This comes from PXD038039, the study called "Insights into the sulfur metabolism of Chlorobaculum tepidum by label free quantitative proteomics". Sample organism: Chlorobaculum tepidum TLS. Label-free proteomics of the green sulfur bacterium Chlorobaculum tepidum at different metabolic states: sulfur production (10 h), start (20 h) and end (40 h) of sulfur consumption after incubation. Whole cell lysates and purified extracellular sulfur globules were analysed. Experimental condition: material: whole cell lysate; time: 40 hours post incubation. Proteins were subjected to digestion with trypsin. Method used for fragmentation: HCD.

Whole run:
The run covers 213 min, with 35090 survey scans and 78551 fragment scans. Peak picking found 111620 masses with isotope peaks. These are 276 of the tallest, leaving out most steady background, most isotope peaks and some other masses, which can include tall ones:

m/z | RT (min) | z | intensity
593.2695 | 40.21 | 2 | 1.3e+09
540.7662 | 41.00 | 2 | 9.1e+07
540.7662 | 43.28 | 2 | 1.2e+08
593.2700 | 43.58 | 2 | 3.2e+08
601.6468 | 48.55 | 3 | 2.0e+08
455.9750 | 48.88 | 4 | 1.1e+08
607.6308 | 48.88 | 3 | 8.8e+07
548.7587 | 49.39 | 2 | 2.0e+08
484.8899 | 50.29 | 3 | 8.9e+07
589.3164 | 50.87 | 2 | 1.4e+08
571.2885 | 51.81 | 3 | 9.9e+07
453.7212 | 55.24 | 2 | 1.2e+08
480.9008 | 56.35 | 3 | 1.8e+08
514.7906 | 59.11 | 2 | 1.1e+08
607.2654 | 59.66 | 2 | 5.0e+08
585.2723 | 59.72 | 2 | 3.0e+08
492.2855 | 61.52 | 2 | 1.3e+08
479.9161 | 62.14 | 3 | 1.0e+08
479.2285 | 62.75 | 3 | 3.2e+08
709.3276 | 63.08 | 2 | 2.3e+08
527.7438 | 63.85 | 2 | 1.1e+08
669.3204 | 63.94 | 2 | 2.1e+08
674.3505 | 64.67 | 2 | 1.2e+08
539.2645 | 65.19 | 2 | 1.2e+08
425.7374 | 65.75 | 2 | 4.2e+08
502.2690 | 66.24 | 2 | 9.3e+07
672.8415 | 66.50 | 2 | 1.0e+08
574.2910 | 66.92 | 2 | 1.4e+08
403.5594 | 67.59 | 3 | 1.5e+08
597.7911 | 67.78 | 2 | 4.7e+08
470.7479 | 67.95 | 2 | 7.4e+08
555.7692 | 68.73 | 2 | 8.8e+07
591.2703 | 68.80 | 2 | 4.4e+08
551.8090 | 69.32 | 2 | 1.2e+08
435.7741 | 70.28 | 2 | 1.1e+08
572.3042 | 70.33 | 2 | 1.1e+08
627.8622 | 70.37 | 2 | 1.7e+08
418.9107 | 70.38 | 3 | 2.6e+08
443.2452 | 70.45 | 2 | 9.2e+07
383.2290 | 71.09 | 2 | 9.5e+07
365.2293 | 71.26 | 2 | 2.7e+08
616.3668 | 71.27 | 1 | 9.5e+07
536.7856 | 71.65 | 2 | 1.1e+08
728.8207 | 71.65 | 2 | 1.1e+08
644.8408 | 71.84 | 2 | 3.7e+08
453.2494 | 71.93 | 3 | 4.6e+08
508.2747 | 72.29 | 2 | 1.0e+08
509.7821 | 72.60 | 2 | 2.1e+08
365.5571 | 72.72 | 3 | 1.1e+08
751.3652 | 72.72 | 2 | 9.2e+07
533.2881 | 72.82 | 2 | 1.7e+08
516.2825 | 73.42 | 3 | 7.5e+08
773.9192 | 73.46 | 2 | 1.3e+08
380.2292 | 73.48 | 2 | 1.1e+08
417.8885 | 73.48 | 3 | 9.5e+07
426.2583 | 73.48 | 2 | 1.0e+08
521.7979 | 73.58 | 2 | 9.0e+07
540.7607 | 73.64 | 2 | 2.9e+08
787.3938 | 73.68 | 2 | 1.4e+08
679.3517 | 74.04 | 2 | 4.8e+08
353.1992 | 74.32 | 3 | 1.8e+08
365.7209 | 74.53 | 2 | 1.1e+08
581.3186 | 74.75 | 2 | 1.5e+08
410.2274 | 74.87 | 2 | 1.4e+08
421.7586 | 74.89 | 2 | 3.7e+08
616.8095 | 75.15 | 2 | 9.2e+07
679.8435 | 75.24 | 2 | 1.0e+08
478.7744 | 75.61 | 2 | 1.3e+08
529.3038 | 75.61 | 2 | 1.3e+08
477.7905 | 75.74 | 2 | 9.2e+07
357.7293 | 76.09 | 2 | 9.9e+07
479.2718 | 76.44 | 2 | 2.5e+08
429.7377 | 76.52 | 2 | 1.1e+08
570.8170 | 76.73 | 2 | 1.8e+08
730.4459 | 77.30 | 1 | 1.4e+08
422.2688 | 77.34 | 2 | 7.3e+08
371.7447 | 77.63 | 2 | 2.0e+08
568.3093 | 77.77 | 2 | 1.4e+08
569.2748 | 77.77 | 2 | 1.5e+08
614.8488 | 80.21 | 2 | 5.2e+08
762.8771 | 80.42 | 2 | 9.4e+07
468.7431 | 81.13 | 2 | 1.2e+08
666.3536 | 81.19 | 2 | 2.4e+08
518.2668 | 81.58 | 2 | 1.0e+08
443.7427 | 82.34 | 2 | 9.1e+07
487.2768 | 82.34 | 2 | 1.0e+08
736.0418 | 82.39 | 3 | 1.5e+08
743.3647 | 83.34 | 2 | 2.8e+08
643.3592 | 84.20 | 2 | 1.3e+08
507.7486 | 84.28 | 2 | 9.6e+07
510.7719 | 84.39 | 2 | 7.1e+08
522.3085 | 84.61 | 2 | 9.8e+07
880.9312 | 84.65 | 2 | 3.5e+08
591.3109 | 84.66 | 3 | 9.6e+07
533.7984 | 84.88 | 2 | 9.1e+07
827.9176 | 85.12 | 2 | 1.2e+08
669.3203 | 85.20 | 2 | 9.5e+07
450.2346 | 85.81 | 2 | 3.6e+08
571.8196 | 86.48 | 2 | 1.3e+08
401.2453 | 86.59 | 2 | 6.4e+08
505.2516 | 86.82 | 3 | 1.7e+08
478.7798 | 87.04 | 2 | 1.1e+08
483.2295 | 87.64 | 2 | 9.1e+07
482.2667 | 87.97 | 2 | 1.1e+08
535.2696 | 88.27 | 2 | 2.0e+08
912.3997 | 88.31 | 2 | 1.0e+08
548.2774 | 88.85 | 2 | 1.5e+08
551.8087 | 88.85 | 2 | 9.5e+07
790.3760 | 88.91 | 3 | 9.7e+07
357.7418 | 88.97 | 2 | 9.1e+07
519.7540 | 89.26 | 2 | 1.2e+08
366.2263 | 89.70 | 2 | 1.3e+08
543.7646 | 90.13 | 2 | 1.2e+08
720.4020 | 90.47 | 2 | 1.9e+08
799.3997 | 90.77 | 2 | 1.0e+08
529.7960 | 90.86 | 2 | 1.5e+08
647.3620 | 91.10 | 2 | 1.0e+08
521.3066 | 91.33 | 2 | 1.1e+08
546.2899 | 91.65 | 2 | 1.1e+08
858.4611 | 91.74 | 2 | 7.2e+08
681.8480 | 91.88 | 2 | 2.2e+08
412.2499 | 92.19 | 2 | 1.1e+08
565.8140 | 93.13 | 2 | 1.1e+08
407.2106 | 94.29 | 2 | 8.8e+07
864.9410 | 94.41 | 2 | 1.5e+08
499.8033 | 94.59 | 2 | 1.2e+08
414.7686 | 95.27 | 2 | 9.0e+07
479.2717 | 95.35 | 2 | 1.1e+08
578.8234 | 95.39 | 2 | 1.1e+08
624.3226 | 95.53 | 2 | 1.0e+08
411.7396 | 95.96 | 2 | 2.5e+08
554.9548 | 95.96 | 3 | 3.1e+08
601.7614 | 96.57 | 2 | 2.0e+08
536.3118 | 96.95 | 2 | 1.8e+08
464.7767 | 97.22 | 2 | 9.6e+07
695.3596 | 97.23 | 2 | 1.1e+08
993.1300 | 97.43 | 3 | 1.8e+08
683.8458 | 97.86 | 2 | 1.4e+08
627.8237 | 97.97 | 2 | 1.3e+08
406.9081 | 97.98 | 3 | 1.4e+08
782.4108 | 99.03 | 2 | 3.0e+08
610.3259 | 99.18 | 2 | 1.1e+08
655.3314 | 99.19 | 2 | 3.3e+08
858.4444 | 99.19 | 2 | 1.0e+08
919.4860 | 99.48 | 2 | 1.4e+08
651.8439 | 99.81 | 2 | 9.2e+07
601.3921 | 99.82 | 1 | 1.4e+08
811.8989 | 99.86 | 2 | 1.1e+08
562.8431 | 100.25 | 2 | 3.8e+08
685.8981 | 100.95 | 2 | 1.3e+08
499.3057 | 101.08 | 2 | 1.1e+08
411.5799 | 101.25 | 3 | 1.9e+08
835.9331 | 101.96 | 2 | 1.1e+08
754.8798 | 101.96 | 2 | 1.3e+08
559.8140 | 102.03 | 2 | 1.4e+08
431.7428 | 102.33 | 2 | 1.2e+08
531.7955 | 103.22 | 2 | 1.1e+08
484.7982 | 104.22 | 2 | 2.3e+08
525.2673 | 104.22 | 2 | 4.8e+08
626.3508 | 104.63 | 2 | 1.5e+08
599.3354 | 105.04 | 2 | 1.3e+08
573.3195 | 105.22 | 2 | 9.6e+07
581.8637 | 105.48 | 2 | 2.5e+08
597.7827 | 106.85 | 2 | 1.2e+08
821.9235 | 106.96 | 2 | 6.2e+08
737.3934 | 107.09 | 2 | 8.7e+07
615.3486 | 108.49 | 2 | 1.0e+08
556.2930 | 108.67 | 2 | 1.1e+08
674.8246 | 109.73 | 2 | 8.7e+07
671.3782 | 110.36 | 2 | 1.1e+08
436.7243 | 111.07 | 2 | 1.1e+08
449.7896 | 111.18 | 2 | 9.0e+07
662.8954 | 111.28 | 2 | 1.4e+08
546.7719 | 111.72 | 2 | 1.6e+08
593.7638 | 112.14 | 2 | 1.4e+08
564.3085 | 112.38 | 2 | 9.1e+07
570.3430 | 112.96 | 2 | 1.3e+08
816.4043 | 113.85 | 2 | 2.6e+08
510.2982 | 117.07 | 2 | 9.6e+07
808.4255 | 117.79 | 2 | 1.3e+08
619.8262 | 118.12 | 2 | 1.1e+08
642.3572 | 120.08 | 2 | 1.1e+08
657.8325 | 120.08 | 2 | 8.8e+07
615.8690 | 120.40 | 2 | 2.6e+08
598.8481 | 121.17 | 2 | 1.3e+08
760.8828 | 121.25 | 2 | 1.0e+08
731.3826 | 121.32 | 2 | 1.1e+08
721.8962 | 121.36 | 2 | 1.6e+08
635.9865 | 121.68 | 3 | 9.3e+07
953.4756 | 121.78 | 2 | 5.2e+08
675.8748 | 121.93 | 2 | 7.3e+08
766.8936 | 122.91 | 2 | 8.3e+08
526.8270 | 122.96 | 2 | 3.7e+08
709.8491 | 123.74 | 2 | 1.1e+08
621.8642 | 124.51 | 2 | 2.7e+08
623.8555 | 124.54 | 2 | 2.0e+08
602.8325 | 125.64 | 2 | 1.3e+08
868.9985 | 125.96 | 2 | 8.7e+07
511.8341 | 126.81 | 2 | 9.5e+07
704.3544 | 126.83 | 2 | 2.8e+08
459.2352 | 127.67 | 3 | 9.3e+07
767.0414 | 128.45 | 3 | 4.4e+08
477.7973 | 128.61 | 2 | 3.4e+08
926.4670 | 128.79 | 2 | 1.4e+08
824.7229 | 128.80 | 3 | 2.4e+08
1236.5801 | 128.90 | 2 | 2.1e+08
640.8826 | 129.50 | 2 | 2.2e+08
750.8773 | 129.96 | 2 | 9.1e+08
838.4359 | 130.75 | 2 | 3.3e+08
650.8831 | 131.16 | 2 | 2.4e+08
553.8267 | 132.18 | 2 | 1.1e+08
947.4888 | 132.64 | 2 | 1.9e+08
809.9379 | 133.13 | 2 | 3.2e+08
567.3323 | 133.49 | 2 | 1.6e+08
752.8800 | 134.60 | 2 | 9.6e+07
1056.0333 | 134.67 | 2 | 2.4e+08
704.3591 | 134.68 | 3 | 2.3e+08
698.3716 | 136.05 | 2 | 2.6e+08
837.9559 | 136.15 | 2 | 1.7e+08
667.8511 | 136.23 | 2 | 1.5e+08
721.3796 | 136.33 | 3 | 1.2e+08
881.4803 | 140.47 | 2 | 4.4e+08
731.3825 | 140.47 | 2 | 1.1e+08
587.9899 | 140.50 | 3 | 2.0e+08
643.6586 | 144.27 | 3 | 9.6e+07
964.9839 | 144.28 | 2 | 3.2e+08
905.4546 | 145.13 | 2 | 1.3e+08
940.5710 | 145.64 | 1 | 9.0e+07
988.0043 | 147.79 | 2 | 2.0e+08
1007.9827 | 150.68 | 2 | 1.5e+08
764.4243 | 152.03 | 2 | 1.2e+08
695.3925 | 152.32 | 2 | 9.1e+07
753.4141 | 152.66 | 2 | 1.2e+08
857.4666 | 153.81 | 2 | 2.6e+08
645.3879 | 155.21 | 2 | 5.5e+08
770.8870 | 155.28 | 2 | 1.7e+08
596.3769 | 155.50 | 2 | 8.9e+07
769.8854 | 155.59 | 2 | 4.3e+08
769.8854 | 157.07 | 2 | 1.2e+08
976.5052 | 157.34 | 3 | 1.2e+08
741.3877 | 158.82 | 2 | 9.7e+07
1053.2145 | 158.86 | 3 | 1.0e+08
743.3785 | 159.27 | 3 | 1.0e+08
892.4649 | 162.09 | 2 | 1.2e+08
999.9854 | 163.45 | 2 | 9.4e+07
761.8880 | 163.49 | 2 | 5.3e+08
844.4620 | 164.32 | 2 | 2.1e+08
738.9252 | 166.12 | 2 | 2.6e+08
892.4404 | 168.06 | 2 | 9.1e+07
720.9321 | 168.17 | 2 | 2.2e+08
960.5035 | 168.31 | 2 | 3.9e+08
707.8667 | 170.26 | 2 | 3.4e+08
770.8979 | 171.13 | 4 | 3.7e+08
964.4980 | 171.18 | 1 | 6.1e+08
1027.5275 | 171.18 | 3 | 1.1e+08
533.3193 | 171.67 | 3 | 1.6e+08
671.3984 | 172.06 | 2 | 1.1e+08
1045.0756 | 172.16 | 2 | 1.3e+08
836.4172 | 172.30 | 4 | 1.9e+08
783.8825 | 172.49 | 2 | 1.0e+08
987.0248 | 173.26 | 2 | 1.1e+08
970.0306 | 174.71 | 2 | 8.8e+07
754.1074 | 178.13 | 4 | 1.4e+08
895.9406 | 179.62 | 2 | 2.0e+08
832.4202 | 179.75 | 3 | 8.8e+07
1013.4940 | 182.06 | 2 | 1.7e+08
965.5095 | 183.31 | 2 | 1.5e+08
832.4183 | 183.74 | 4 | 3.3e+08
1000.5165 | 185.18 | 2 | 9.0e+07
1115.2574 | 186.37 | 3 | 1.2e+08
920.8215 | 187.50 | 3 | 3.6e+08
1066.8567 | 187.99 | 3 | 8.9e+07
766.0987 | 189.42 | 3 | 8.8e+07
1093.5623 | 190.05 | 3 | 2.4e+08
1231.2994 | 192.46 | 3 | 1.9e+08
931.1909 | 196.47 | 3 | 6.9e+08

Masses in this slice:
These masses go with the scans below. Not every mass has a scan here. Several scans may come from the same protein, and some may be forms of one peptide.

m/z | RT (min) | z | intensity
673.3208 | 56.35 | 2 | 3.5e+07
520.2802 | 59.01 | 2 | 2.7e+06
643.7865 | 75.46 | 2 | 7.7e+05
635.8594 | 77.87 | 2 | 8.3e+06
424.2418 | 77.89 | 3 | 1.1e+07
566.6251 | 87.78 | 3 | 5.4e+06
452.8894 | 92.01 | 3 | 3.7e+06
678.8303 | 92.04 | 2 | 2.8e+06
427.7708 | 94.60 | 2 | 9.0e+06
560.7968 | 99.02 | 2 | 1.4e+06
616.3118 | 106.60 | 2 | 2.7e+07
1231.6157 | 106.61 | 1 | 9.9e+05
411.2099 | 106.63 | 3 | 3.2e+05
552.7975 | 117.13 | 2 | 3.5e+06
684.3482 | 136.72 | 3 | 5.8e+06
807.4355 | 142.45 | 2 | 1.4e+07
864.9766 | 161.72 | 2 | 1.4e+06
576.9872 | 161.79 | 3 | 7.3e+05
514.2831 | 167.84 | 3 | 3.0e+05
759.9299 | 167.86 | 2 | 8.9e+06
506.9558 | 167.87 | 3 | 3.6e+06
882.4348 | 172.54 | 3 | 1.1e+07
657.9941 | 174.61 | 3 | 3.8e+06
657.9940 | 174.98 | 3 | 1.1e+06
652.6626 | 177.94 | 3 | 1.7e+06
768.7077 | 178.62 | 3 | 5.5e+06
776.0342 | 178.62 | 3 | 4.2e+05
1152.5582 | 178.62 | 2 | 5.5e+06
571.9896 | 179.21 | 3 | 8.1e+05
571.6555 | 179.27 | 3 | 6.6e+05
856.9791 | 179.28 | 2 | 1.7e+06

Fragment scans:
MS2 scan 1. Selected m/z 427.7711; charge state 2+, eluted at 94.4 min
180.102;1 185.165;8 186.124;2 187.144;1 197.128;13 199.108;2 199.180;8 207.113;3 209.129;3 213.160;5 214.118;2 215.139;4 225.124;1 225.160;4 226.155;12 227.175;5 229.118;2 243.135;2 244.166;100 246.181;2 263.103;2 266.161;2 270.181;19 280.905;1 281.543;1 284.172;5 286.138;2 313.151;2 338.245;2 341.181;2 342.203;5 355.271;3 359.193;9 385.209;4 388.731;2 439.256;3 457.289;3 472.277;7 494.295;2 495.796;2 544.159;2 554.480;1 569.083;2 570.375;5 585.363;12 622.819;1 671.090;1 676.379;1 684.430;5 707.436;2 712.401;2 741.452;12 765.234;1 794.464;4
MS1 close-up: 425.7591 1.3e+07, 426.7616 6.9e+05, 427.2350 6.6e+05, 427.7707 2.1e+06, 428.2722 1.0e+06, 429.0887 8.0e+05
ID: LGVIIDPK (99%)
Source protein: Fumarate hydratase class I (fumA, Q8KE57)
Annotated peaks: 185.165 internal VI-CO, 199.180 internal II-CO, 213.160 internal VI, 226.155 y(2)-H2O, 227.175 internal II, 229.118 internal ID, 244.166 y(2), 270.181 b(3), 341.181 y(3)-H2O, 342.203 internal IID, 359.193 y(3), 439.256 internal IIDP, 472.277 y(4), 585.363 y(5), 684.430 y(6), 741.452 y(7)

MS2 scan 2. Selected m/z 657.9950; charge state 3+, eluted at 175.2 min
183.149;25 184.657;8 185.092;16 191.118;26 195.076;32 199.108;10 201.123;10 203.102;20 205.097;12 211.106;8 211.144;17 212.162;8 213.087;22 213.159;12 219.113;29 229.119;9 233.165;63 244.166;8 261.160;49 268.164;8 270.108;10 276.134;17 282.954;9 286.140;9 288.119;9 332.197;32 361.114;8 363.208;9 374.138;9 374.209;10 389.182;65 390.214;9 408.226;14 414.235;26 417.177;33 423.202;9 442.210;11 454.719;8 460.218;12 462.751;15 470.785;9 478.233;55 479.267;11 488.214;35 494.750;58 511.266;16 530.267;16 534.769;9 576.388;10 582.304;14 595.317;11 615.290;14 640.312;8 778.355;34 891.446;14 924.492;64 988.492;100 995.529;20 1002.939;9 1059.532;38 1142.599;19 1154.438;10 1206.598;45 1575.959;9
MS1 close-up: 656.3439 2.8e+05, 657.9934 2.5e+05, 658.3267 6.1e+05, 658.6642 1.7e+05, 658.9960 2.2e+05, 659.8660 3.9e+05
ID: ETGFAFLFAPLYHPSM(ox)K (99%)
Source protein: Anthranilate phosphoribosyltransferase (trpD, Q8KC17)
Annotated peaks: 203.102 a(2), 213.087 b(2)-H2O, 270.108 b(3)-H2O, 276.134 internal GFA, 288.119 b(3), 332.197 internal AFL, 374.209 internal PLY, 408.226 internal FLF, 414.235 y(4)-CH4SO, 417.177 b(4)-H2O, 423.202 internal GFAF, 460.218 y(4)-H2O, 462.751 y(8)-CH4SO 2+, 478.233 y(4), 479.267 internal FAFL, 488.214 b(5)-H2O, 494.750 y(8) 2+, 511.266 internal PLYH, 530.267 y(9) 2+, 615.290 y(5), 778.355 y(6), 891.446 y(7), 924.492 y(8)-CH4SO, 988.492 y(8), 995.529 y(9)-CH4SO, 1059.532 y(9), 1142.599 y(10)-CH4SO, 1206.598 y(10)

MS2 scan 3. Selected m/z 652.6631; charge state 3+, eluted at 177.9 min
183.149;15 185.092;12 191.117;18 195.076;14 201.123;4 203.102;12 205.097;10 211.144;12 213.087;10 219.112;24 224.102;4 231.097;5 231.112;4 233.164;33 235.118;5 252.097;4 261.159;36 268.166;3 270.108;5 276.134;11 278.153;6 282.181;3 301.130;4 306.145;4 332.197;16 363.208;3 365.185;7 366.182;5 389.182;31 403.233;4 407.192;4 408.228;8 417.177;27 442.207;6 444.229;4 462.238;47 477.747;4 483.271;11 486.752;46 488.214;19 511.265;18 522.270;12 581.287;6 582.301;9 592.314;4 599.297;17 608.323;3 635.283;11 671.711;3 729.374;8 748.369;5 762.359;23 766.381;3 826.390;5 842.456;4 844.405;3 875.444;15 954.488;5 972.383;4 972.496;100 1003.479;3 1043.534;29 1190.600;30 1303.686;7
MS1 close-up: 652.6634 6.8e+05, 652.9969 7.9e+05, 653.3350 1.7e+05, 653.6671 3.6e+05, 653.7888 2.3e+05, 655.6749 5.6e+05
Compared with scan 2, the neutral mass is about 16.00 Da lighter. Moved by the same mass: scan 2's y(4) to 462.238, y(5) to 599.297, y(6) to 762.359, y(7) to 875.444, y(8) to 972.496.
ID: ETGFAFLFAPLYHPSMK (99%)
Source protein: Anthranilate phosphoribosyltransferase (trpD, Q8KC17)
Annotated peaks: 183.149 internal PL-CO, 185.092 internal PS, 191.117 internal FA-CO, 203.102 a(2), 205.097 internal GF, 211.144 internal PL, 213.087 b(2)-H2O, 219.112 internal FA, 231.097 b(2), 233.164 internal FL-CO, 235.118 internal HP, 261.159 internal FL, 270.108 b(3)-H2O, 276.134 internal GFA, 278.153 y(2), 282.181 internal APL, 301.130 internal YH, 306.145 internal TGF, 332.197 internal AFL, 365.185 y(3), 366.182 internal FAF, 408.228 internal FLF, 417.177 b(4)-H2O, 444.229 y(4)-H2O, 462.238 y(4), 477.747 y(8)-H2O 2+, 486.752 y(8) 2+, 488.214 b(5)-H2O, 511.265 internal PLYH, 522.270 y(9) 2+, 581.287 y(5)-H2O, 599.297 y(5), 608.323 internal PLYHP, 635.283 b(6)-H2O, 748.369 b(7)-H2O, 762.359 y(6), 766.381 b(7), 875.444 y(7), 954.488 y(8)-H2O, 972.496 y(8), 1043.534 y(9), 1190.600 y(10), 1303.686 y(11)

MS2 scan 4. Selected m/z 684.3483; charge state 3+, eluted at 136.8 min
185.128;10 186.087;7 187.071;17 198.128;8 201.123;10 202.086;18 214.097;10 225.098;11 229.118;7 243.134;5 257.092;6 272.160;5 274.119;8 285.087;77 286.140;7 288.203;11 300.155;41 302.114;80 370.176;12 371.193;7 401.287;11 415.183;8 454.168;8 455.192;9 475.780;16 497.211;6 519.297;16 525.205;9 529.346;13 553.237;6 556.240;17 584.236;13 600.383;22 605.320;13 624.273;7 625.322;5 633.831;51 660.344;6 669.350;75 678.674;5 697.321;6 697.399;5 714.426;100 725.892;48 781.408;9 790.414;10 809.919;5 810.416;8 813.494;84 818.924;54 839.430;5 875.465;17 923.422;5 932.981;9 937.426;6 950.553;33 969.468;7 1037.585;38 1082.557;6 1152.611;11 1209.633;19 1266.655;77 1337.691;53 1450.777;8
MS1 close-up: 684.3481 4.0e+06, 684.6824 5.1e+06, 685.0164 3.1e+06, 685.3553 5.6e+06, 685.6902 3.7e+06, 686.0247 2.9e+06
ID: WDIGELAGGDSHVNAQIIR (99%)
Source protein: Anthranilate phosphoribosyltransferase (trpD, Q8KC17)
Annotated peaks: 185.128 internal LA, 186.087 internal NA, 187.071 internal GE, 201.123 internal DI-CO, 225.098 internal SH, 229.118 internal DI, 243.134 internal EL, 274.119 a(2), 286.140 internal DIG, 288.203 y(2), 300.155 internal IGE, 302.114 b(2), 371.193 internal GELA, 401.287 y(3), 415.183 internal DIGE, 475.780 y(8) 2+, 519.297 y(9) 2+, 529.346 y(4), 600.383 y(5), 605.320 y(11) 2+, 625.322 y(12)-NH3 2+, 633.831 y(12) 2+, 660.344 y(13)-H2O 2+, 669.350 y(13) 2+, 678.674 parent-NH3 3+, 697.399 y(6)-NH3, 714.426 y(6), 725.892 y(14) 2+, 781.408 y(15)-H2O 2+, 790.414 y(15) 2+, 809.919 y(16)-H2O 2+, 810.416 y(16)-NH3 2+, 813.494 y(7), 818.924 y(16) 2+, 875.465 y(17) 2+, 932.981 y(18) 2+, 950.553 y(8), 1037.585 y(9), 1152.611 y(10), 1209.633 y(11), 1266.655 y(12), 1337.691 y(13), 1450.777 y(14)

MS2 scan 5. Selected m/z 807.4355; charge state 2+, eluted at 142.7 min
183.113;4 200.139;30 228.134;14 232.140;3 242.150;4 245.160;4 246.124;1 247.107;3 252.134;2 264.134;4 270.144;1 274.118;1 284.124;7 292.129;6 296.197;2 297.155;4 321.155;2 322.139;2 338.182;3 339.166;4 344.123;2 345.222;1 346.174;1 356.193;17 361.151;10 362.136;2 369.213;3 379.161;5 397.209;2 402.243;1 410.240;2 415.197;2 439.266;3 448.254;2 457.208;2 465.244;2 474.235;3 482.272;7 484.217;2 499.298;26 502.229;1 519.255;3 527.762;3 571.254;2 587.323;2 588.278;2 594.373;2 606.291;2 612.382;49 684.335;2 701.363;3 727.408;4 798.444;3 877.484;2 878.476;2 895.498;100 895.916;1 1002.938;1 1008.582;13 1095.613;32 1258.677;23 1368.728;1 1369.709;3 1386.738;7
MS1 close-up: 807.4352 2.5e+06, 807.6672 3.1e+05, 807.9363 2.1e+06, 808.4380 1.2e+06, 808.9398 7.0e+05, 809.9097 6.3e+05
ID: NIQYSLPADIPGLGR (99%)
Source protein: Fumarate hydratase class I (fumA, Q8KE57)
Annotated peaks: 200.139 a(2), 228.134 b(2), 232.140 y(2), 242.150 internal IQ, 264.134 internal QY-CO, 284.124 internal PAD, 292.129 internal QY, 338.182 b(3)-H2O, 339.166 b(3)-NH3, 345.222 y(3), 356.193 b(3), 361.151 internal QYS-H2O, 369.213 internal SLPA, 379.161 internal QYS, 397.209 internal LPAD, 402.243 y(4), 448.254 y(9) 2+, 482.272 y(5)-NH3, 499.298 y(5), 502.229 b(4)-NH3, 519.255 b(4), 588.278 b(5)-H2O, 606.291 b(5), 612.382 y(6), 701.363 b(6)-H2O, 727.408 y(7), 798.444 y(8), 877.484 y(9)-H2O, 878.476 y(9)-NH3, 895.498 y(9), 1008.582 y(10), 1095.613 y(11), 1258.677 y(12), 1368.728 y(13)-H2O, 1369.709 y(13)-NH3, 1386.738 y(13)

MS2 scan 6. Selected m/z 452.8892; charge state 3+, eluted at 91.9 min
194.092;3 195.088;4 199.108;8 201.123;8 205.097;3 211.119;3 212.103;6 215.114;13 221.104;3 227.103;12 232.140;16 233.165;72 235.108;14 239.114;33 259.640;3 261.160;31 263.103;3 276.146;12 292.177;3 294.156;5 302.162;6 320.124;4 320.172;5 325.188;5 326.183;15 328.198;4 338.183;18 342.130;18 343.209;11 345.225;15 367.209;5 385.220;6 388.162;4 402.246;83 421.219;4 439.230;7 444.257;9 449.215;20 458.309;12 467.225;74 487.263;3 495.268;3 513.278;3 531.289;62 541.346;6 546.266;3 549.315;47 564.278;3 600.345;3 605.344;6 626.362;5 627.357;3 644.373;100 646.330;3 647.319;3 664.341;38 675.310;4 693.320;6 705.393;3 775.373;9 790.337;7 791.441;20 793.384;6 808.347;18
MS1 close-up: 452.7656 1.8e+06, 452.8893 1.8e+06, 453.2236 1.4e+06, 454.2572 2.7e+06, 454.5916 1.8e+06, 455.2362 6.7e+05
ID: HTVEPEDFGLGR (99%)
Source protein: Anthranilate phosphoribosyltransferase (trpD, Q8KC17)
Annotated peaks: 199.108 internal EP-CO, 201.123 internal TV, 205.097 internal FG, 211.119 a(2), 215.114 y(2)-NH3, 221.104 b(2)-H2O, 227.103 internal EP, 232.140 y(2), 235.108 internal DF-CO, 239.114 b(2), 263.103 internal DF, 320.124 internal DFG, 320.172 b(3)-H2O, 328.198 y(3)-NH3, 338.183 b(3), 342.130 internal PED, 345.225 y(3), 385.220 y(4)-NH3, 402.246 y(4), 439.230 a(4), 449.215 b(4)-H2O, 467.225 b(4), 546.266 b(5)-H2O, 549.315 y(5), 564.278 b(5), 646.330 y(6)-H2O, 647.319 y(6)-NH3, 664.341 y(6), 675.310 b(6)-H2O, 693.320 b(6), 775.373 y(7)-H2O, 790.337 b(7)-H2O, 793.384 y(7), 808.347 b(7)

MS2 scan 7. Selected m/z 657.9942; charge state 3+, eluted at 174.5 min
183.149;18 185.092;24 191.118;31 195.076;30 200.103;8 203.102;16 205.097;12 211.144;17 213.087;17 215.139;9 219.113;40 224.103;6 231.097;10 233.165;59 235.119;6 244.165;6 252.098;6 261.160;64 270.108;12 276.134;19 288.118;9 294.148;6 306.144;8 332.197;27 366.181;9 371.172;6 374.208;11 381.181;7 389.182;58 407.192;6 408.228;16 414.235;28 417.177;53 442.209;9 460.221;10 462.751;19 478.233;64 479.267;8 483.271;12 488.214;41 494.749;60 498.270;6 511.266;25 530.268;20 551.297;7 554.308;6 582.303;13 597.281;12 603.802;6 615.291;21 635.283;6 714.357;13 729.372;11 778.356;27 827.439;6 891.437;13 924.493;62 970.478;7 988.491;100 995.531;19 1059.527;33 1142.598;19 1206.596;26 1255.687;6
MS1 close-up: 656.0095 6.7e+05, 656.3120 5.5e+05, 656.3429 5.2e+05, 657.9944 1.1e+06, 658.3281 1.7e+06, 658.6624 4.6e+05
The same precursor as scan 2. Shared peaks include scan 2's y(5), y(6), y(7), y(8), y(8) 2+, y(9), y(9) 2+ and y(10).
ID: ETGFAFLFAPLYHPSM(ox)K (99%)
Source protein: Anthranilate phosphoribosyltransferase (trpD, Q8KC17)
Annotated peaks: 183.149 internal PL-CO, 185.092 internal PS, 191.118 internal FA-CO, 203.102 a(2), 205.097 internal GF, 211.144 internal PL, 213.087 b(2)-H2O, 219.113 internal FA, 231.097 b(2), 233.165 internal FL-CO, 235.119 internal HP, 261.160 internal FL, 270.108 b(3)-H2O, 276.134 internal GFA, 288.118 b(3), 294.148 y(2), 306.144 internal TGF, 332.197 internal AFL, 366.181 internal FAF, 374.208 internal PLY, 381.181 y(3), 408.228 internal FLF, 414.235 y(4)-CH4SO, 417.177 b(4)-H2O, 460.221 y(4)-H2O, 462.751 y(8)-CH4SO 2+, 478.233 y(4), 479.267 internal FAFL, 488.214 b(5)-H2O, 494.749 y(8) 2+, 498.270 y(9)-CH4SO 2+, 511.266 internal PLYH, 530.268 y(9) 2+, 551.297 y(5)-CH4SO, 597.281 y(5)-H2O, 603.802 y(10) 2+, 615.291 y(5), 635.283 b(6)-H2O, 714.357 y(6)-CH4SO, 778.356 y(6), 827.439 y(7)-CH4SO, 891.437 y(7), 924.493 y(8)-CH4SO, 970.478 y(8)-H2O, 988.491 y(8), 995.531 y(9)-CH4SO, 1059.527 y(9), 1142.598 y(10)-CH4SO, 1206.596 y(10), 1255.687 y(11)-CH4SO

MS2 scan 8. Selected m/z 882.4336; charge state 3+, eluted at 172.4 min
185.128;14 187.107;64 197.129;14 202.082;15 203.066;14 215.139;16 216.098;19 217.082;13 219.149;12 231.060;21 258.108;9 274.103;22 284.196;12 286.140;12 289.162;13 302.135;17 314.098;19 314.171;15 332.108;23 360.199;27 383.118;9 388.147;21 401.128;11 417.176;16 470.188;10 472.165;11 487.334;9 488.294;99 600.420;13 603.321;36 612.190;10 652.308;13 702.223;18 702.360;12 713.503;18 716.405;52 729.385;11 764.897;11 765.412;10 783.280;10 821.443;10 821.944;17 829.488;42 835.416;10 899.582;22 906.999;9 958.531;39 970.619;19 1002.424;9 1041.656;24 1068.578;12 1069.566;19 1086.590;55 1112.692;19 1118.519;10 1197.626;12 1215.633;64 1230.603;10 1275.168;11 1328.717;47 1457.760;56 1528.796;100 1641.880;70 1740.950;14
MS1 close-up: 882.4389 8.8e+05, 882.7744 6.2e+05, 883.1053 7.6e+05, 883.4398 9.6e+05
ID: SVDDTNSDAVLAELEQEILDKANR (99%)
Source protein: Fumarate hydratase class I (fumA, Q8KE57)
Annotated peaks: 185.128 internal LA, 187.107 b(2), 202.082 internal NS, 203.066 internal SD, 216.098 internal TN, 217.082 internal DT, 231.060 internal DD, 258.108 internal EQ, 274.103 internal SDA, 284.196 internal AVL, 286.140 internal DAV, 289.162 y(2), 302.135 b(3), 314.098 internal DDT-H2O, 314.171 internal LAE, 332.108 internal DDT, 360.199 y(3), 388.147 internal NSDA, 488.294 y(4), 603.321 y(5), 716.405 y(6), 729.385 y(12) 2+, 764.897 y(13) 2+, 821.443 y(14) 2+, 821.944 y(14) 2+ iso1, 829.488 y(7), 958.531 y(8), 1068.578 y(9)-H2O, 1069.566 y(9)-NH3, 1086.590 y(9), 1197.626 y(10)-H2O, 1215.633 y(10), 1328.717 y(11), 1457.760 y(12), 1528.796 y(13), 1641.880 y(14), 1740.950 y(15)

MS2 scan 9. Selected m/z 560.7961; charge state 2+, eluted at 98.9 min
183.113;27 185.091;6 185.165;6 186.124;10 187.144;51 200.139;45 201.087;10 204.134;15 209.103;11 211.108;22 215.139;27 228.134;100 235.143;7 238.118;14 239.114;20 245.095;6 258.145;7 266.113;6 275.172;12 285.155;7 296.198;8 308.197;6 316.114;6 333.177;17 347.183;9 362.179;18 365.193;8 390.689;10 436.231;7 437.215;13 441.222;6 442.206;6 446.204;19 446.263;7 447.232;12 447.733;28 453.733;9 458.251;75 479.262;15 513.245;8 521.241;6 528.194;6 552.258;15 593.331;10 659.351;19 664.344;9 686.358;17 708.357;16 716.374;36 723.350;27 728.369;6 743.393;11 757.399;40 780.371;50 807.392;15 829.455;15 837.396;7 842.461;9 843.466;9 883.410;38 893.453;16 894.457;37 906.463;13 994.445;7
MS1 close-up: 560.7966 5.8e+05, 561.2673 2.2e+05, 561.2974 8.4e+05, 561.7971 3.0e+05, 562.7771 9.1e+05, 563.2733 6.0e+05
ID: LNIGPM(ox)GFAGK (99%)
Source protein: Fumarate hydratase class I (fumA, Q8KE57)
Annotated peaks: 186.124 y(2)-H2O, 200.139 a(2), 204.134 y(2), 211.108 b(2)-NH3, 228.134 b(2), 258.145 y(3)-NH3, 275.172 y(3), 285.155 internal NIG, 362.179 y(7) 2+, 390.689 y(8) 2+, 447.232 y(9) 2+, 479.262 y(5), 659.351 y(7)-CH4SO, 716.374 y(8)-CH4SO, 723.350 y(7), 780.371 y(8), 829.455 y(9)-CH4SO, 893.453 y(9)

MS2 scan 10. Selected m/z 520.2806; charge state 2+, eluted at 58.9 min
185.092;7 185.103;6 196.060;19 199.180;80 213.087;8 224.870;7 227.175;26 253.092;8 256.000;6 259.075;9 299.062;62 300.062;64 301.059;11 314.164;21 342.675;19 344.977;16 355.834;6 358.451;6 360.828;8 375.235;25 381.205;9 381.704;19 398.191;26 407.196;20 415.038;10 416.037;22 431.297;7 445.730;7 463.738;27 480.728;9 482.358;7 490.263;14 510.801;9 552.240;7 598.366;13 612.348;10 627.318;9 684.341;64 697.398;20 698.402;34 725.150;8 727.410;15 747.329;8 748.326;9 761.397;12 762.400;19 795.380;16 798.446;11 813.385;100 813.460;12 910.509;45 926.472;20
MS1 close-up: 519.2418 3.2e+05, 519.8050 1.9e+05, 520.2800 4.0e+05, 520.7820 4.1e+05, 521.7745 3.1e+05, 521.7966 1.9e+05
ID: LLEGHDLSR (99%)
Source protein: Anthranilate phosphoribosyltransferase (trpD, Q8KC17)
Annotated peaks: 199.180 a(2), 227.175 b(2), 253.092 internal HD, 314.164 y(5) 2+, 342.675 y(6) 2+, 375.235 y(3), 398.191 y(7)-H2O 2+, 407.196 y(7) 2+, 463.738 y(8) 2+, 490.263 y(4), 627.318 y(5), 684.341 y(6), 795.380 y(7)-H2O, 813.385 y(7), 926.472 y(8)

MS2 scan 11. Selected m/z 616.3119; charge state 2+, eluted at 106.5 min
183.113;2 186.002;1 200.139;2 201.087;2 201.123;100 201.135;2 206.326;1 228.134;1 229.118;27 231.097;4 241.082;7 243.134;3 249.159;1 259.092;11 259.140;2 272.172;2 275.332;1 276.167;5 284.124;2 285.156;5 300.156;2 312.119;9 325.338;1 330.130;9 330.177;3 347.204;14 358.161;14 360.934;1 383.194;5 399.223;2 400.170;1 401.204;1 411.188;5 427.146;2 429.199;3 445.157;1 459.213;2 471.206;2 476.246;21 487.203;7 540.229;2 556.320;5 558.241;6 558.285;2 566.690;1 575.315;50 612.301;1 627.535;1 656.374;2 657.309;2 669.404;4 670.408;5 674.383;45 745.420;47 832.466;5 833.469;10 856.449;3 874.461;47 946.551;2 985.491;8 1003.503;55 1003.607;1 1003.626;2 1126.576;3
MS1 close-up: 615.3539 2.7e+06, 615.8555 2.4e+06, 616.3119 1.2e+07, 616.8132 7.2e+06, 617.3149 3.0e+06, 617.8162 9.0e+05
ID: DIEEAVVEATR (99%)
Source protein: Fumarate hydratase class I (fumA, Q8KE57)
Annotated peaks: 201.087 internal EA, 201.123 a(2), 229.118 b(2), 231.097 internal EE-CO, 241.082 internal EE-H2O, 243.134 internal IE, 259.092 internal EE, 259.140 y(2)-NH3, 276.167 y(2), 300.156 internal EAV, 312.119 internal EEA-H2O, 330.130 internal EEA, 330.177 y(3)-NH3, 347.204 y(3), 358.161 b(3), 399.223 internal EAVV, 401.204 internal VEAT, 429.199 internal EEAV, 476.246 y(4), 487.203 b(4), 540.229 b(5)-H2O, 558.241 b(5), 558.285 y(5)-NH3, 575.315 y(5), 656.374 y(6)-H2O, 657.309 b(6), 674.383 y(6), 745.420 y(7), 856.449 y(8)-H2O, 874.461 y(8), 985.491 y(9)-H2O, 1003.503 y(9)
Looks chimeric with: LGNIYIGVQPR/2 at m/z 615.35, with 272.172 y(2), 285.156 b(3), 556.320 y(5), 669.404 y(6), 832.466 y(7)

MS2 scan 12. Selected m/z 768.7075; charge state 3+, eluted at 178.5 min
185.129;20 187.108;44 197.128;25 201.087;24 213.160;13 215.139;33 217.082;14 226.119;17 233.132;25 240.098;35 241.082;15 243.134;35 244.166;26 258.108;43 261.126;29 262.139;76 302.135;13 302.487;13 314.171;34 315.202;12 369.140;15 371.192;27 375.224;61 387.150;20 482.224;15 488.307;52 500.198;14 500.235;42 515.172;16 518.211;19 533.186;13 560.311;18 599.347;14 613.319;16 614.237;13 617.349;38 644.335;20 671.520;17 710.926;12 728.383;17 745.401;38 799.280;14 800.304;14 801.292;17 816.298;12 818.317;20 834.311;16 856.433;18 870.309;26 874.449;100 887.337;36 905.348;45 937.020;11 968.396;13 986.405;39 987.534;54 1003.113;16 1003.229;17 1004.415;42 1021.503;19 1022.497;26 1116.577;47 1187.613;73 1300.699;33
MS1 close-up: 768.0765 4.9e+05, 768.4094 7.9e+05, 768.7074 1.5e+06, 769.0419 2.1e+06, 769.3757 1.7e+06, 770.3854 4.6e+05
Compared with scan 8, this peptide measures about 341.18 Da lighter. The peaks in common include that scan's b(2) and b(3). Moved by the same mass: scan 8's y(5) to 262.139 (y(2) here), y(6) to 375.224 (y(3) here), y(7) to 488.307 (y(4) here), y(8) to 617.349 (y(5) here), y(9) to 745.401 (y(6) here).
ID: SVDDTNSDAVLAELEQEILDK (99%)
Source protein: Fumarate hydratase class I (fumA, Q8KE57)
Annotated peaks: 185.129 internal LA, 187.108 b(2), 201.087 internal AE, 213.160 internal VL, 215.139 internal EL-CO, 217.082 internal DT, 240.098 internal EQ-H2O, 243.134 internal EL, 258.108 internal EQ, 262.139 y(2), 302.135 b(3), 314.171 internal LAE, 369.140 internal EQE-H2O, 371.192 internal LEQ, 375.224 y(3), 387.150 internal EQE, 488.307 y(4), 500.198 b(5)-H2O, 500.235 internal ELEQ, 518.211 b(5), 614.237 b(6)-H2O, 617.349 y(5), 728.383 y(6)-NH3, 745.401 y(6), 816.298 b(8)-H2O, 834.311 b(8), 856.433 y(7)-H2O, 874.449 y(7), 887.337 b(9)-H2O, 905.348 b(9), 986.405 b(10)-H2O, 987.534 y(8), 1004.415 b(10), 1116.577 y(9), 1187.613 y(10), 1300.699 y(11)

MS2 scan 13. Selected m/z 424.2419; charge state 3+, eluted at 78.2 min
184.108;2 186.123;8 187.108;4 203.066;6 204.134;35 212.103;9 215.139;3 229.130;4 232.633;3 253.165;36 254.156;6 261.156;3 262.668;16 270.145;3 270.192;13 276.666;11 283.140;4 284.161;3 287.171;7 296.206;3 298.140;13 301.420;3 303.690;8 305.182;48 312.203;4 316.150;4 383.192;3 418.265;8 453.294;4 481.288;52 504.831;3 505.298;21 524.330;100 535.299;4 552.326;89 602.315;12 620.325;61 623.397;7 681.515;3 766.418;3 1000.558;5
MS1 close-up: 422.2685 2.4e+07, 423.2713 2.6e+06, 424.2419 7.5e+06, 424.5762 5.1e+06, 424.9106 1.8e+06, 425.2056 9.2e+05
ID: LRPNAVDSLTGK (99%)
Source protein: Fumarate hydratase class I (fumA, Q8KE57)
Annotated peaks: 184.108 internal PN-CO, 186.123 y(2)-H2O, 187.108 y(2)-NH3, 203.066 internal DS, 204.134 y(2), 212.103 internal PN, 215.139 internal LT, 232.633 b(4)-NH3 2+, 253.165 b(2)-NH3, 270.192 b(2), 276.666 b(5) 2+, 283.140 internal PNA, 287.171 y(3)-H2O, 298.140 internal DSL-H2O, 305.182 y(3), 316.150 internal DSL, 418.265 y(4), 453.294 a(4), 481.288 b(4), 505.298 y(5), 524.330 a(5), 535.299 b(5)-NH3, 552.326 b(5), 602.315 y(6)-H2O, 620.325 y(6), 766.418 b(7)

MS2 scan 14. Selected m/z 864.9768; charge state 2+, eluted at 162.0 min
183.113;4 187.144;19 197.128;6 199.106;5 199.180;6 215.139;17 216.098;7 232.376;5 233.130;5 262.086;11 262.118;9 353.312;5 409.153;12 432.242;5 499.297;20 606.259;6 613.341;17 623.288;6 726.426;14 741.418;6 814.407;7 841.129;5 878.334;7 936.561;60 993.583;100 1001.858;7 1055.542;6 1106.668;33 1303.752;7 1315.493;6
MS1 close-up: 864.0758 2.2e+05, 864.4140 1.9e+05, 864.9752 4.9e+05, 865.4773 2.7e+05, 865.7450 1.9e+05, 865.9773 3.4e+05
ID: TIFNM(ox)LGPIINPAGVR (90%)
Source protein: Anthranilate phosphoribosyltransferase (trpD, Q8KC17)
Annotated peaks: 187.144 a(2), 197.128 b(2)-H2O, 215.139 b(2), 262.086 internal NM(ox), 262.118 internal FN, 409.153 internal FNM(ox), 499.297 y(5), 606.259 b(5)-NH3, 613.341 y(6), 623.288 b(5), 726.426 y(7), 936.561 y(9), 993.583 y(10), 1106.668 y(11), 1303.752 y(13)-CH4SO

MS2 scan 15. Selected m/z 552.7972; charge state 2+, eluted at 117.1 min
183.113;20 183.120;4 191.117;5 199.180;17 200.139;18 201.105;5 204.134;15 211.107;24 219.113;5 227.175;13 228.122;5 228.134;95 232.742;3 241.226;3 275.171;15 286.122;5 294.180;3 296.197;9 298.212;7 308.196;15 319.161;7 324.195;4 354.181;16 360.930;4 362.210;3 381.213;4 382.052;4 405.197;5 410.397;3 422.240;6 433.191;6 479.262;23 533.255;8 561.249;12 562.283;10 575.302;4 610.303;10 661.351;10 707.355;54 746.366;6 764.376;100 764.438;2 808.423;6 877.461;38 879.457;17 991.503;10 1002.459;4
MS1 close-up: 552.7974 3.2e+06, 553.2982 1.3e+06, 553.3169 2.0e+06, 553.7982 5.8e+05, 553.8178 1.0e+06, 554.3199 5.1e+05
Against scan 9, the neutral mass is about 16.00 Da lighter. Shared peaks include scan 9's b(2), y(2), y(3) and y(5). Moved by the same mass, divided by the ion's charge: scan 9's y(7) to 707.355, y(7) 2+ to 354.181, y(8) to 764.376, y(9) to 877.461.
ID: LNIGPMGFAGK (99%)
Source protein: Fumarate hydratase class I (fumA, Q8KE57)
Annotated peaks: 191.117 internal FA-CO, 200.139 a(2), 204.134 y(2), 211.107 b(2)-NH3, 219.113 internal FA, 228.134 b(2), 275.171 y(3), 286.122 internal GPM, 324.195 b(3)-NH3, 354.181 y(7) 2+, 381.213 b(4)-NH3, 422.240 y(4), 433.191 internal PMGF, 479.262 y(5), 561.249 internal PMGFAG, 610.303 y(6), 707.355 y(7), 764.376 y(8), 877.461 y(9), 991.503 y(10)
Looks chimeric with: LLAFVGSVDGK/2 at m/z 553.32, with 227.175 b(2), 298.212 b(3), 319.161 y(3), 562.283 y(6), 661.351 y(7), 808.423 y(8), 879.457 y(9)

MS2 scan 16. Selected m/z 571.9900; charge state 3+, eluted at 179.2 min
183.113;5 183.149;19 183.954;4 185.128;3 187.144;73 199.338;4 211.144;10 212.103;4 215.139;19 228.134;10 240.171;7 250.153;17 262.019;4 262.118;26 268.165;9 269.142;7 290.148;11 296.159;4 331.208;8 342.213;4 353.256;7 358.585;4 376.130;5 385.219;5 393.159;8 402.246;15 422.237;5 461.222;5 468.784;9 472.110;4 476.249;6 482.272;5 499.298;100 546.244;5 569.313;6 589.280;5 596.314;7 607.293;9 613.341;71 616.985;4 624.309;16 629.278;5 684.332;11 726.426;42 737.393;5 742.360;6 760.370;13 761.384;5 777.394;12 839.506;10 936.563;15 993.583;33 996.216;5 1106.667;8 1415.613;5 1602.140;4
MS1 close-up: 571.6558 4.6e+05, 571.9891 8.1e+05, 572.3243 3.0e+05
ID: TIFNMLGPIINPAGVR as its M+1 isotope (99%)
Source protein: Anthranilate phosphoribosyltransferase (trpD, Q8KC17)
Annotated peaks: 183.149 internal PI-CO, 187.144 a(2), 211.144 internal PI, 212.103 internal NP, 215.139 b(2), 228.134 internal IN, 250.153 y(5) 2+, 262.118 internal FN, 268.165 internal LGP, 331.208 y(3), 385.219 y(4)-NH3, 393.159 internal FNM, 402.246 y(4), 468.784 y(9) 2+, 476.249 b(4), 482.272 y(5)-NH3, 499.298 y(5), 589.280 b(5)-H2O, 596.314 y(6)-NH3, 607.293 b(5), 613.341 y(6), 726.426 y(7), 760.370 b(7)-NH3, 777.394 b(7), 839.506 y(8), 936.563 y(9), 993.583 y(10), 1106.667 y(11)

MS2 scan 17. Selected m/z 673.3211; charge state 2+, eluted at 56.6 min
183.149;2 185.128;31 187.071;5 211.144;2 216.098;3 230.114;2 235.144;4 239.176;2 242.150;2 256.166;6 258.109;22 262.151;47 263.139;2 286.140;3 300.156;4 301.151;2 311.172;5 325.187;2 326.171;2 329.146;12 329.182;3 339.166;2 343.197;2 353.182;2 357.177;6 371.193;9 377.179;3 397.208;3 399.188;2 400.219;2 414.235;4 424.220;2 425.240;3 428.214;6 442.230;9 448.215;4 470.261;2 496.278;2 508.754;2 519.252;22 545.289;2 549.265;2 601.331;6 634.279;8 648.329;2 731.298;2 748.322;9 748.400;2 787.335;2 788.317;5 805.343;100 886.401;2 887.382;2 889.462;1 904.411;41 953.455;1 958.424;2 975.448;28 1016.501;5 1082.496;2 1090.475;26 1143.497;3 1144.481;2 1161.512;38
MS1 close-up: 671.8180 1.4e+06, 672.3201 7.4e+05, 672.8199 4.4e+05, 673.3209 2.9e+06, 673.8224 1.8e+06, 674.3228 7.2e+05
ID: AIADAVGNDAADSR (99%)
Source protein: Fumarate hydratase class I (fumA, Q8KE57)
Annotated peaks: 185.128 b(2), 187.071 internal AD, 256.166 b(3), 258.109 internal ADA, 262.151 y(2), 286.140 internal DAV, 300.156 internal IAD, 343.197 a(4), 353.182 b(4)-H2O, 357.177 internal ADAV, 371.193 b(4), 377.179 y(3), 414.235 a(5), 424.220 b(5)-H2O, 442.230 b(5), 448.215 y(4), 519.252 y(5), 634.279 y(6), 731.298 y(7)-NH3, 748.322 y(7), 787.335 y(8)-H2O, 788.317 y(8)-NH3, 805.343 y(8), 886.401 y(9)-H2O, 887.382 y(9)-NH3, 904.411 y(9), 958.424 y(10)-NH3, 975.448 y(10), 1090.475 y(11), 1143.497 y(12)-H2O, 1144.481 y(12)-NH3, 1161.512 y(12)

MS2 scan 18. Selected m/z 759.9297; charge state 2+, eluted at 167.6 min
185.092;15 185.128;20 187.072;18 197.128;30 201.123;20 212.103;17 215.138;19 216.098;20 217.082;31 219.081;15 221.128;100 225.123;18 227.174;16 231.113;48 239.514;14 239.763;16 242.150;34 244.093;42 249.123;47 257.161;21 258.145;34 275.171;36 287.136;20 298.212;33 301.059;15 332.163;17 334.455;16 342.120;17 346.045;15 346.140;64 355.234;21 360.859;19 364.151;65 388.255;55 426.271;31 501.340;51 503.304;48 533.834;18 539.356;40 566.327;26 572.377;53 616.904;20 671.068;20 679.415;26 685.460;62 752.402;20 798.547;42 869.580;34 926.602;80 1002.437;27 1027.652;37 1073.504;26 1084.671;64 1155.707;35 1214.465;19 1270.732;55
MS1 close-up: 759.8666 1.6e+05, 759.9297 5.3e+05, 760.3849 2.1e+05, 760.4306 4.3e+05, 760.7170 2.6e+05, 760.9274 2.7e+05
ID: FTDAGTGAILALLQK (99%)
Source protein: Anthranilate phosphoribosyltransferase (trpD, Q8KC17)
Annotated peaks: 185.128 internal AI, 187.072 internal DA, 216.098 internal GTG, 217.082 internal TD, 221.128 a(2), 227.174 internal IL, 231.113 b(2)-H2O, 242.150 internal LQ, 244.093 internal DAG, 249.123 b(2), 257.161 y(2)-H2O, 258.145 y(2)-NH3, 275.171 y(2), 287.136 internal AGTG, 298.212 internal AIL, 346.140 b(3)-H2O, 355.234 internal LLQ, 364.151 b(3), 388.255 y(3), 426.271 internal ALLQ, 501.340 y(4), 533.834 y(11)-H2O 2+, 572.377 y(5), 685.460 y(6), 798.547 y(7), 869.580 y(8), 926.602 y(9), 1027.652 y(10), 1084.671 y(11), 1155.707 y(12), 1270.732 y(13)

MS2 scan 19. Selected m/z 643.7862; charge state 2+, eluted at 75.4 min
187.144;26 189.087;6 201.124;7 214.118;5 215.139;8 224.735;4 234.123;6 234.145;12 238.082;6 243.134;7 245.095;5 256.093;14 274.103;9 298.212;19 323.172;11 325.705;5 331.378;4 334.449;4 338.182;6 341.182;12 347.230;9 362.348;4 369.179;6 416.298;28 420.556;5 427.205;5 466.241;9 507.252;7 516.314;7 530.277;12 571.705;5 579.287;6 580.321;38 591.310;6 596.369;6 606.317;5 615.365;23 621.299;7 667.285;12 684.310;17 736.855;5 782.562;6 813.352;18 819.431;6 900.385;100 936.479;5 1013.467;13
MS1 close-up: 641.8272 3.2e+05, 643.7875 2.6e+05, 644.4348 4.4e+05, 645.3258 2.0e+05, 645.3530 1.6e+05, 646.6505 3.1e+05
ID: EGSISEW(diox)QYR (90%)
Source protein: Fumarate hydratase class I (fumA, Q8KE57)
Annotated peaks: 256.093 b(3)-H2O, 274.103 b(3), 338.182 y(2), 369.179 b(4)-H2O, 466.241 y(3), 667.285 y(4)-NH3, 684.310 y(4), 813.352 y(5), 900.385 y(6), 1013.467 y(7)

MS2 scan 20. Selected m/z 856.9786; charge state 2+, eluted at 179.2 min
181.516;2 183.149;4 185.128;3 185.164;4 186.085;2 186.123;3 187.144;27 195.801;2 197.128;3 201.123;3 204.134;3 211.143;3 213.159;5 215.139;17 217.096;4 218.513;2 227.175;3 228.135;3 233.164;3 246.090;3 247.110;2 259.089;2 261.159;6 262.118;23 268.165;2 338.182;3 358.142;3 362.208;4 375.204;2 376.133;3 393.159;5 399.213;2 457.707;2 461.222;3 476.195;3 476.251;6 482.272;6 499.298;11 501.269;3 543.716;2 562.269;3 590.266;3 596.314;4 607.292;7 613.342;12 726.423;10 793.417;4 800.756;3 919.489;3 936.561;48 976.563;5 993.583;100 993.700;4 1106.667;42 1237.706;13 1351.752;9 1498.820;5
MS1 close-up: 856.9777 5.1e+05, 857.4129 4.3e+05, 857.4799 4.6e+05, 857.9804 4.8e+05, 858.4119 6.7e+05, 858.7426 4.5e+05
Compared with scan 14, this peptide measures about 16.00 Da lighter. The peaks in common include scan 14's b(2), y(5), y(6), y(7), y(9), y(10) and y(11). Shifted by that mass: that scan's b(5) to 607.292.
ID: TIFNMLGPIINPAGVR (99%)
Source protein: Anthranilate phosphoribosyltransferase (trpD, Q8KC17)
Annotated peaks: 183.149 internal PI-CO, 187.144 a(2), 197.128 b(2)-H2O, 211.143 internal PI, 215.139 b(2), 227.175 internal II, 228.135 internal IN, 233.164 internal IF-CO, 246.090 internal NM, 261.159 internal IF, 262.118 internal FN, 268.165 internal LGP, 362.208 b(3), 375.204 internal IFN, 393.159 internal FNM, 476.251 b(4), 482.272 y(5)-NH3, 499.298 y(5), 590.266 b(5)-NH3, 596.314 y(6)-NH3, 607.292 b(5), 613.342 y(6), 726.423 y(7), 936.561 y(9), 976.563 y(10)-NH3, 993.583 y(10), 1106.667 y(11), 1237.706 y(12), 1351.752 y(13), 1498.820 y(14)

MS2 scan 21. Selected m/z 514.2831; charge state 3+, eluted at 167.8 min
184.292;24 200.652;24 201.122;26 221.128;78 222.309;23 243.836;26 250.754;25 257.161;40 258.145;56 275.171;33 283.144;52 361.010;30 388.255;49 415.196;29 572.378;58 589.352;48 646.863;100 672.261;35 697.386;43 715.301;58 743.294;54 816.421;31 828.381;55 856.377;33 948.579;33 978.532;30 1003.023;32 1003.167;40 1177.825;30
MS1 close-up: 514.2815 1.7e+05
ID: unidentified

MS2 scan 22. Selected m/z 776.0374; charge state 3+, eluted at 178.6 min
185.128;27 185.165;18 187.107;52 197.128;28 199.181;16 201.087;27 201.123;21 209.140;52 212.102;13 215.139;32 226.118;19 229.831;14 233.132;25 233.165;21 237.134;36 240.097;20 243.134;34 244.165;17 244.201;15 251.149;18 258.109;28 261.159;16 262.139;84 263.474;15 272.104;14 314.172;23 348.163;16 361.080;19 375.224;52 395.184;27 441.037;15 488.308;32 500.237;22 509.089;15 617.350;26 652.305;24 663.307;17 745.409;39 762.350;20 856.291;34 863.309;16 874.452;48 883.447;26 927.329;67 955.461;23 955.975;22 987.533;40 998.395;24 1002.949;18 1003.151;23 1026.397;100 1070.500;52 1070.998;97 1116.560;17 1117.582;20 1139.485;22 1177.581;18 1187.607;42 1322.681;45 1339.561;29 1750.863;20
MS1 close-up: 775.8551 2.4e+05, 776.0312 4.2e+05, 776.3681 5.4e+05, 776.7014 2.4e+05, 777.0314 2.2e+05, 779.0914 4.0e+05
Against scan 12, the neutral mass is about 21.99 Da heavier. Shared peaks include scan 12's y(2), y(3), y(4), y(5), y(6), y(7), y(8) and y(10). Moved by the same mass: that scan's b(8) to 856.291, b(9) to 927.329, b(10) to 1026.397.
ID: SVDDTNSDAVLAELEQEILDK and a sodium ion in place of a proton (+21.982 Da), position not fixed by the fragments (90%)
Source protein: Fumarate hydratase class I (fumA, Q8KE57)
Annotated peaks: 185.128 internal LA, 187.107 b(2), 201.087 internal AE, 215.139 internal EL-CO, 240.097 internal EQ-H2O, 243.134 internal EL, 258.109 internal EQ, 262.139 y(2), 314.172 internal LAE, 375.224 y(3), 488.308 y(4), 500.237 internal ELEQ, 617.350 y(5), 745.409 y(6), 856.291 b(8), 874.452 y(7), 927.329 b(9), 987.533 y(8), 1026.397 b(10), 1070.500 y(19) 2+, 1070.998 y(19) 2+ iso1, 1139.485 b(11), 1187.607 y(10), 1339.561 b(13)

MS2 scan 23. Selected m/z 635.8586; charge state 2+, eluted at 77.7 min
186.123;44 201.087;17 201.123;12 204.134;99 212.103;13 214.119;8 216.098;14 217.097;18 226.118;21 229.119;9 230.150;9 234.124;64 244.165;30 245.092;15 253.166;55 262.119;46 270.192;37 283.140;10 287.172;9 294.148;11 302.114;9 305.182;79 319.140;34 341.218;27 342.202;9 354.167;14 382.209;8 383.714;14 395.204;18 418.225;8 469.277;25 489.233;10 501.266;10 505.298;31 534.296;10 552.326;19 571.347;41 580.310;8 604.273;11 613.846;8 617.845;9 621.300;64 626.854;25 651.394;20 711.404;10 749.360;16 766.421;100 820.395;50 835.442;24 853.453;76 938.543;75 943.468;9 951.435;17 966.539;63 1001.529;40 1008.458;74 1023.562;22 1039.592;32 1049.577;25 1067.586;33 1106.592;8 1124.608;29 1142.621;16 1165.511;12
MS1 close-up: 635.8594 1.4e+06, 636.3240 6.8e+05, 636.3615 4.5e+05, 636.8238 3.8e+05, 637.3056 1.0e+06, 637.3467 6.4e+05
Same neutral mass as scan 13, at another charge. Shared peaks include that scan's b(2), b(5), b(7), y(2), y(3) and y(5).
ID: LRPNAVDSLTGK (99%)
Source protein: Fumarate hydratase class I (fumA, Q8KE57)
Annotated peaks: 186.123 y(2)-H2O, 201.123 internal SL, 204.134 y(2), 212.103 internal PN, 253.166 b(2)-NH3, 270.192 b(2), 283.140 internal PNA, 287.172 y(3)-H2O, 305.182 y(3), 382.209 internal PNAV, 383.714 b(7) 2+, 418.225 b(8)-H2O 2+, 501.266 y(10) 2+, 505.298 y(5), 534.296 b(10) 2+, 552.326 b(5), 626.854 parent-H2O 2+, 651.394 b(6), 766.421 b(7), 835.442 b(8)-H2O, 853.453 b(8), 938.543 a(9), 966.539 b(9), 1001.529 y(10), 1039.592 a(10), 1049.577 b(10)-H2O, 1067.586 b(10), 1106.592 b(11)-H2O, 1124.608 b(11)

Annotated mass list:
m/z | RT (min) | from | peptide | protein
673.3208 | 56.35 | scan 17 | AIADAVGNDAADSR | fumA
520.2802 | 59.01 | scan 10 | LLEGHDLSR | trpD
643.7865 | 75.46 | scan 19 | EGSISEW(diox)QYR | fumA
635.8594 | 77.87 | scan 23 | LRPNAVDSLTGK | fumA
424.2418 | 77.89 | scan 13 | LRPNAVDSLTGK | fumA
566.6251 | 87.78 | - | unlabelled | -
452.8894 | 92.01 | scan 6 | HTVEPEDFGLGR | trpD
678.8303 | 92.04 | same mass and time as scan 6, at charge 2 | HTVEPEDFGLGR | trpD
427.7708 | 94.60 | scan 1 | LGVIIDPK | fumA
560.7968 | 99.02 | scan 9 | LNIGPM(ox)GFAGK | fumA
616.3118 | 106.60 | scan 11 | DIEEAVVEATR | fumA
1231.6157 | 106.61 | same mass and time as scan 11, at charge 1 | DIEEAVVEATR | fumA
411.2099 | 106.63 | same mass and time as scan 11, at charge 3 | DIEEAVVEATR | fumA
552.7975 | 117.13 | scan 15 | LNIGPMGFAGK | fumA
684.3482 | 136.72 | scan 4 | WDIGELAGGDSHVNAQIIR | trpD
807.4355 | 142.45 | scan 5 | NIQYSLPADIPGLGR | fumA
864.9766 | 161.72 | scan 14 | TIFNM(ox)LGPIINPAGVR | trpD
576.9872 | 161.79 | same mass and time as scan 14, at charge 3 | TIFNM(ox)LGPIINPAGVR | trpD
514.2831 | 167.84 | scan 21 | unlabelled | -
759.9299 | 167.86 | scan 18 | FTDAGTGAILALLQK | trpD
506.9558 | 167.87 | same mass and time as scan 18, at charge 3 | FTDAGTGAILALLQK | trpD
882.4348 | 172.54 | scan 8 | SVDDTNSDAVLAELEQEILDKANR | fumA
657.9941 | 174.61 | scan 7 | ETGFAFLFAPLYHPSM(ox)K | trpD
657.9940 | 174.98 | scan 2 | ETGFAFLFAPLYHPSM(ox)K | trpD
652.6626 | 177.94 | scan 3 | ETGFAFLFAPLYHPSMK | trpD
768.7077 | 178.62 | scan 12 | SVDDTNSDAVLAELEQEILDK | fumA
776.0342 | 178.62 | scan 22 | SVDDTNSDAVLAELEQEILDK and a sodium ion in place of a proton (+21.982 Da), position not fixed by the fragments | fumA
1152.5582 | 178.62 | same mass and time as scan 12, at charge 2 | SVDDTNSDAVLAELEQEILDK | fumA
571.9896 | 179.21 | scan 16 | TIFNMLGPIINPAGVR as its M+1 isotope | trpD
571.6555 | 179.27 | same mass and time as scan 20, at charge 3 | TIFNMLGPIINPAGVR | trpD
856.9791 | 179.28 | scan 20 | TIFNMLGPIINPAGVR | trpD

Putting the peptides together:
- Scans 1, 5, 8, 9, 11, 12, 13, 15, 17, 19, 22 and 23: 9 peptides of Fumarate hydratase class I (fumA, Q8KE57). These scans cover residues 19-32, 79-89, 93-104, 142-156, 207-241 and 273-290 of its 503 residues.
- Scans 2, 3, 4, 6, 7, 10, 14, 16, 18 and 20: 6 peptides of Anthranilate phosphoribosyltransferase (trpD, Q8KC17). These scans cover residues 10-18, 33-47, 144-160, 173-188 and 250-280 of its 351 residues.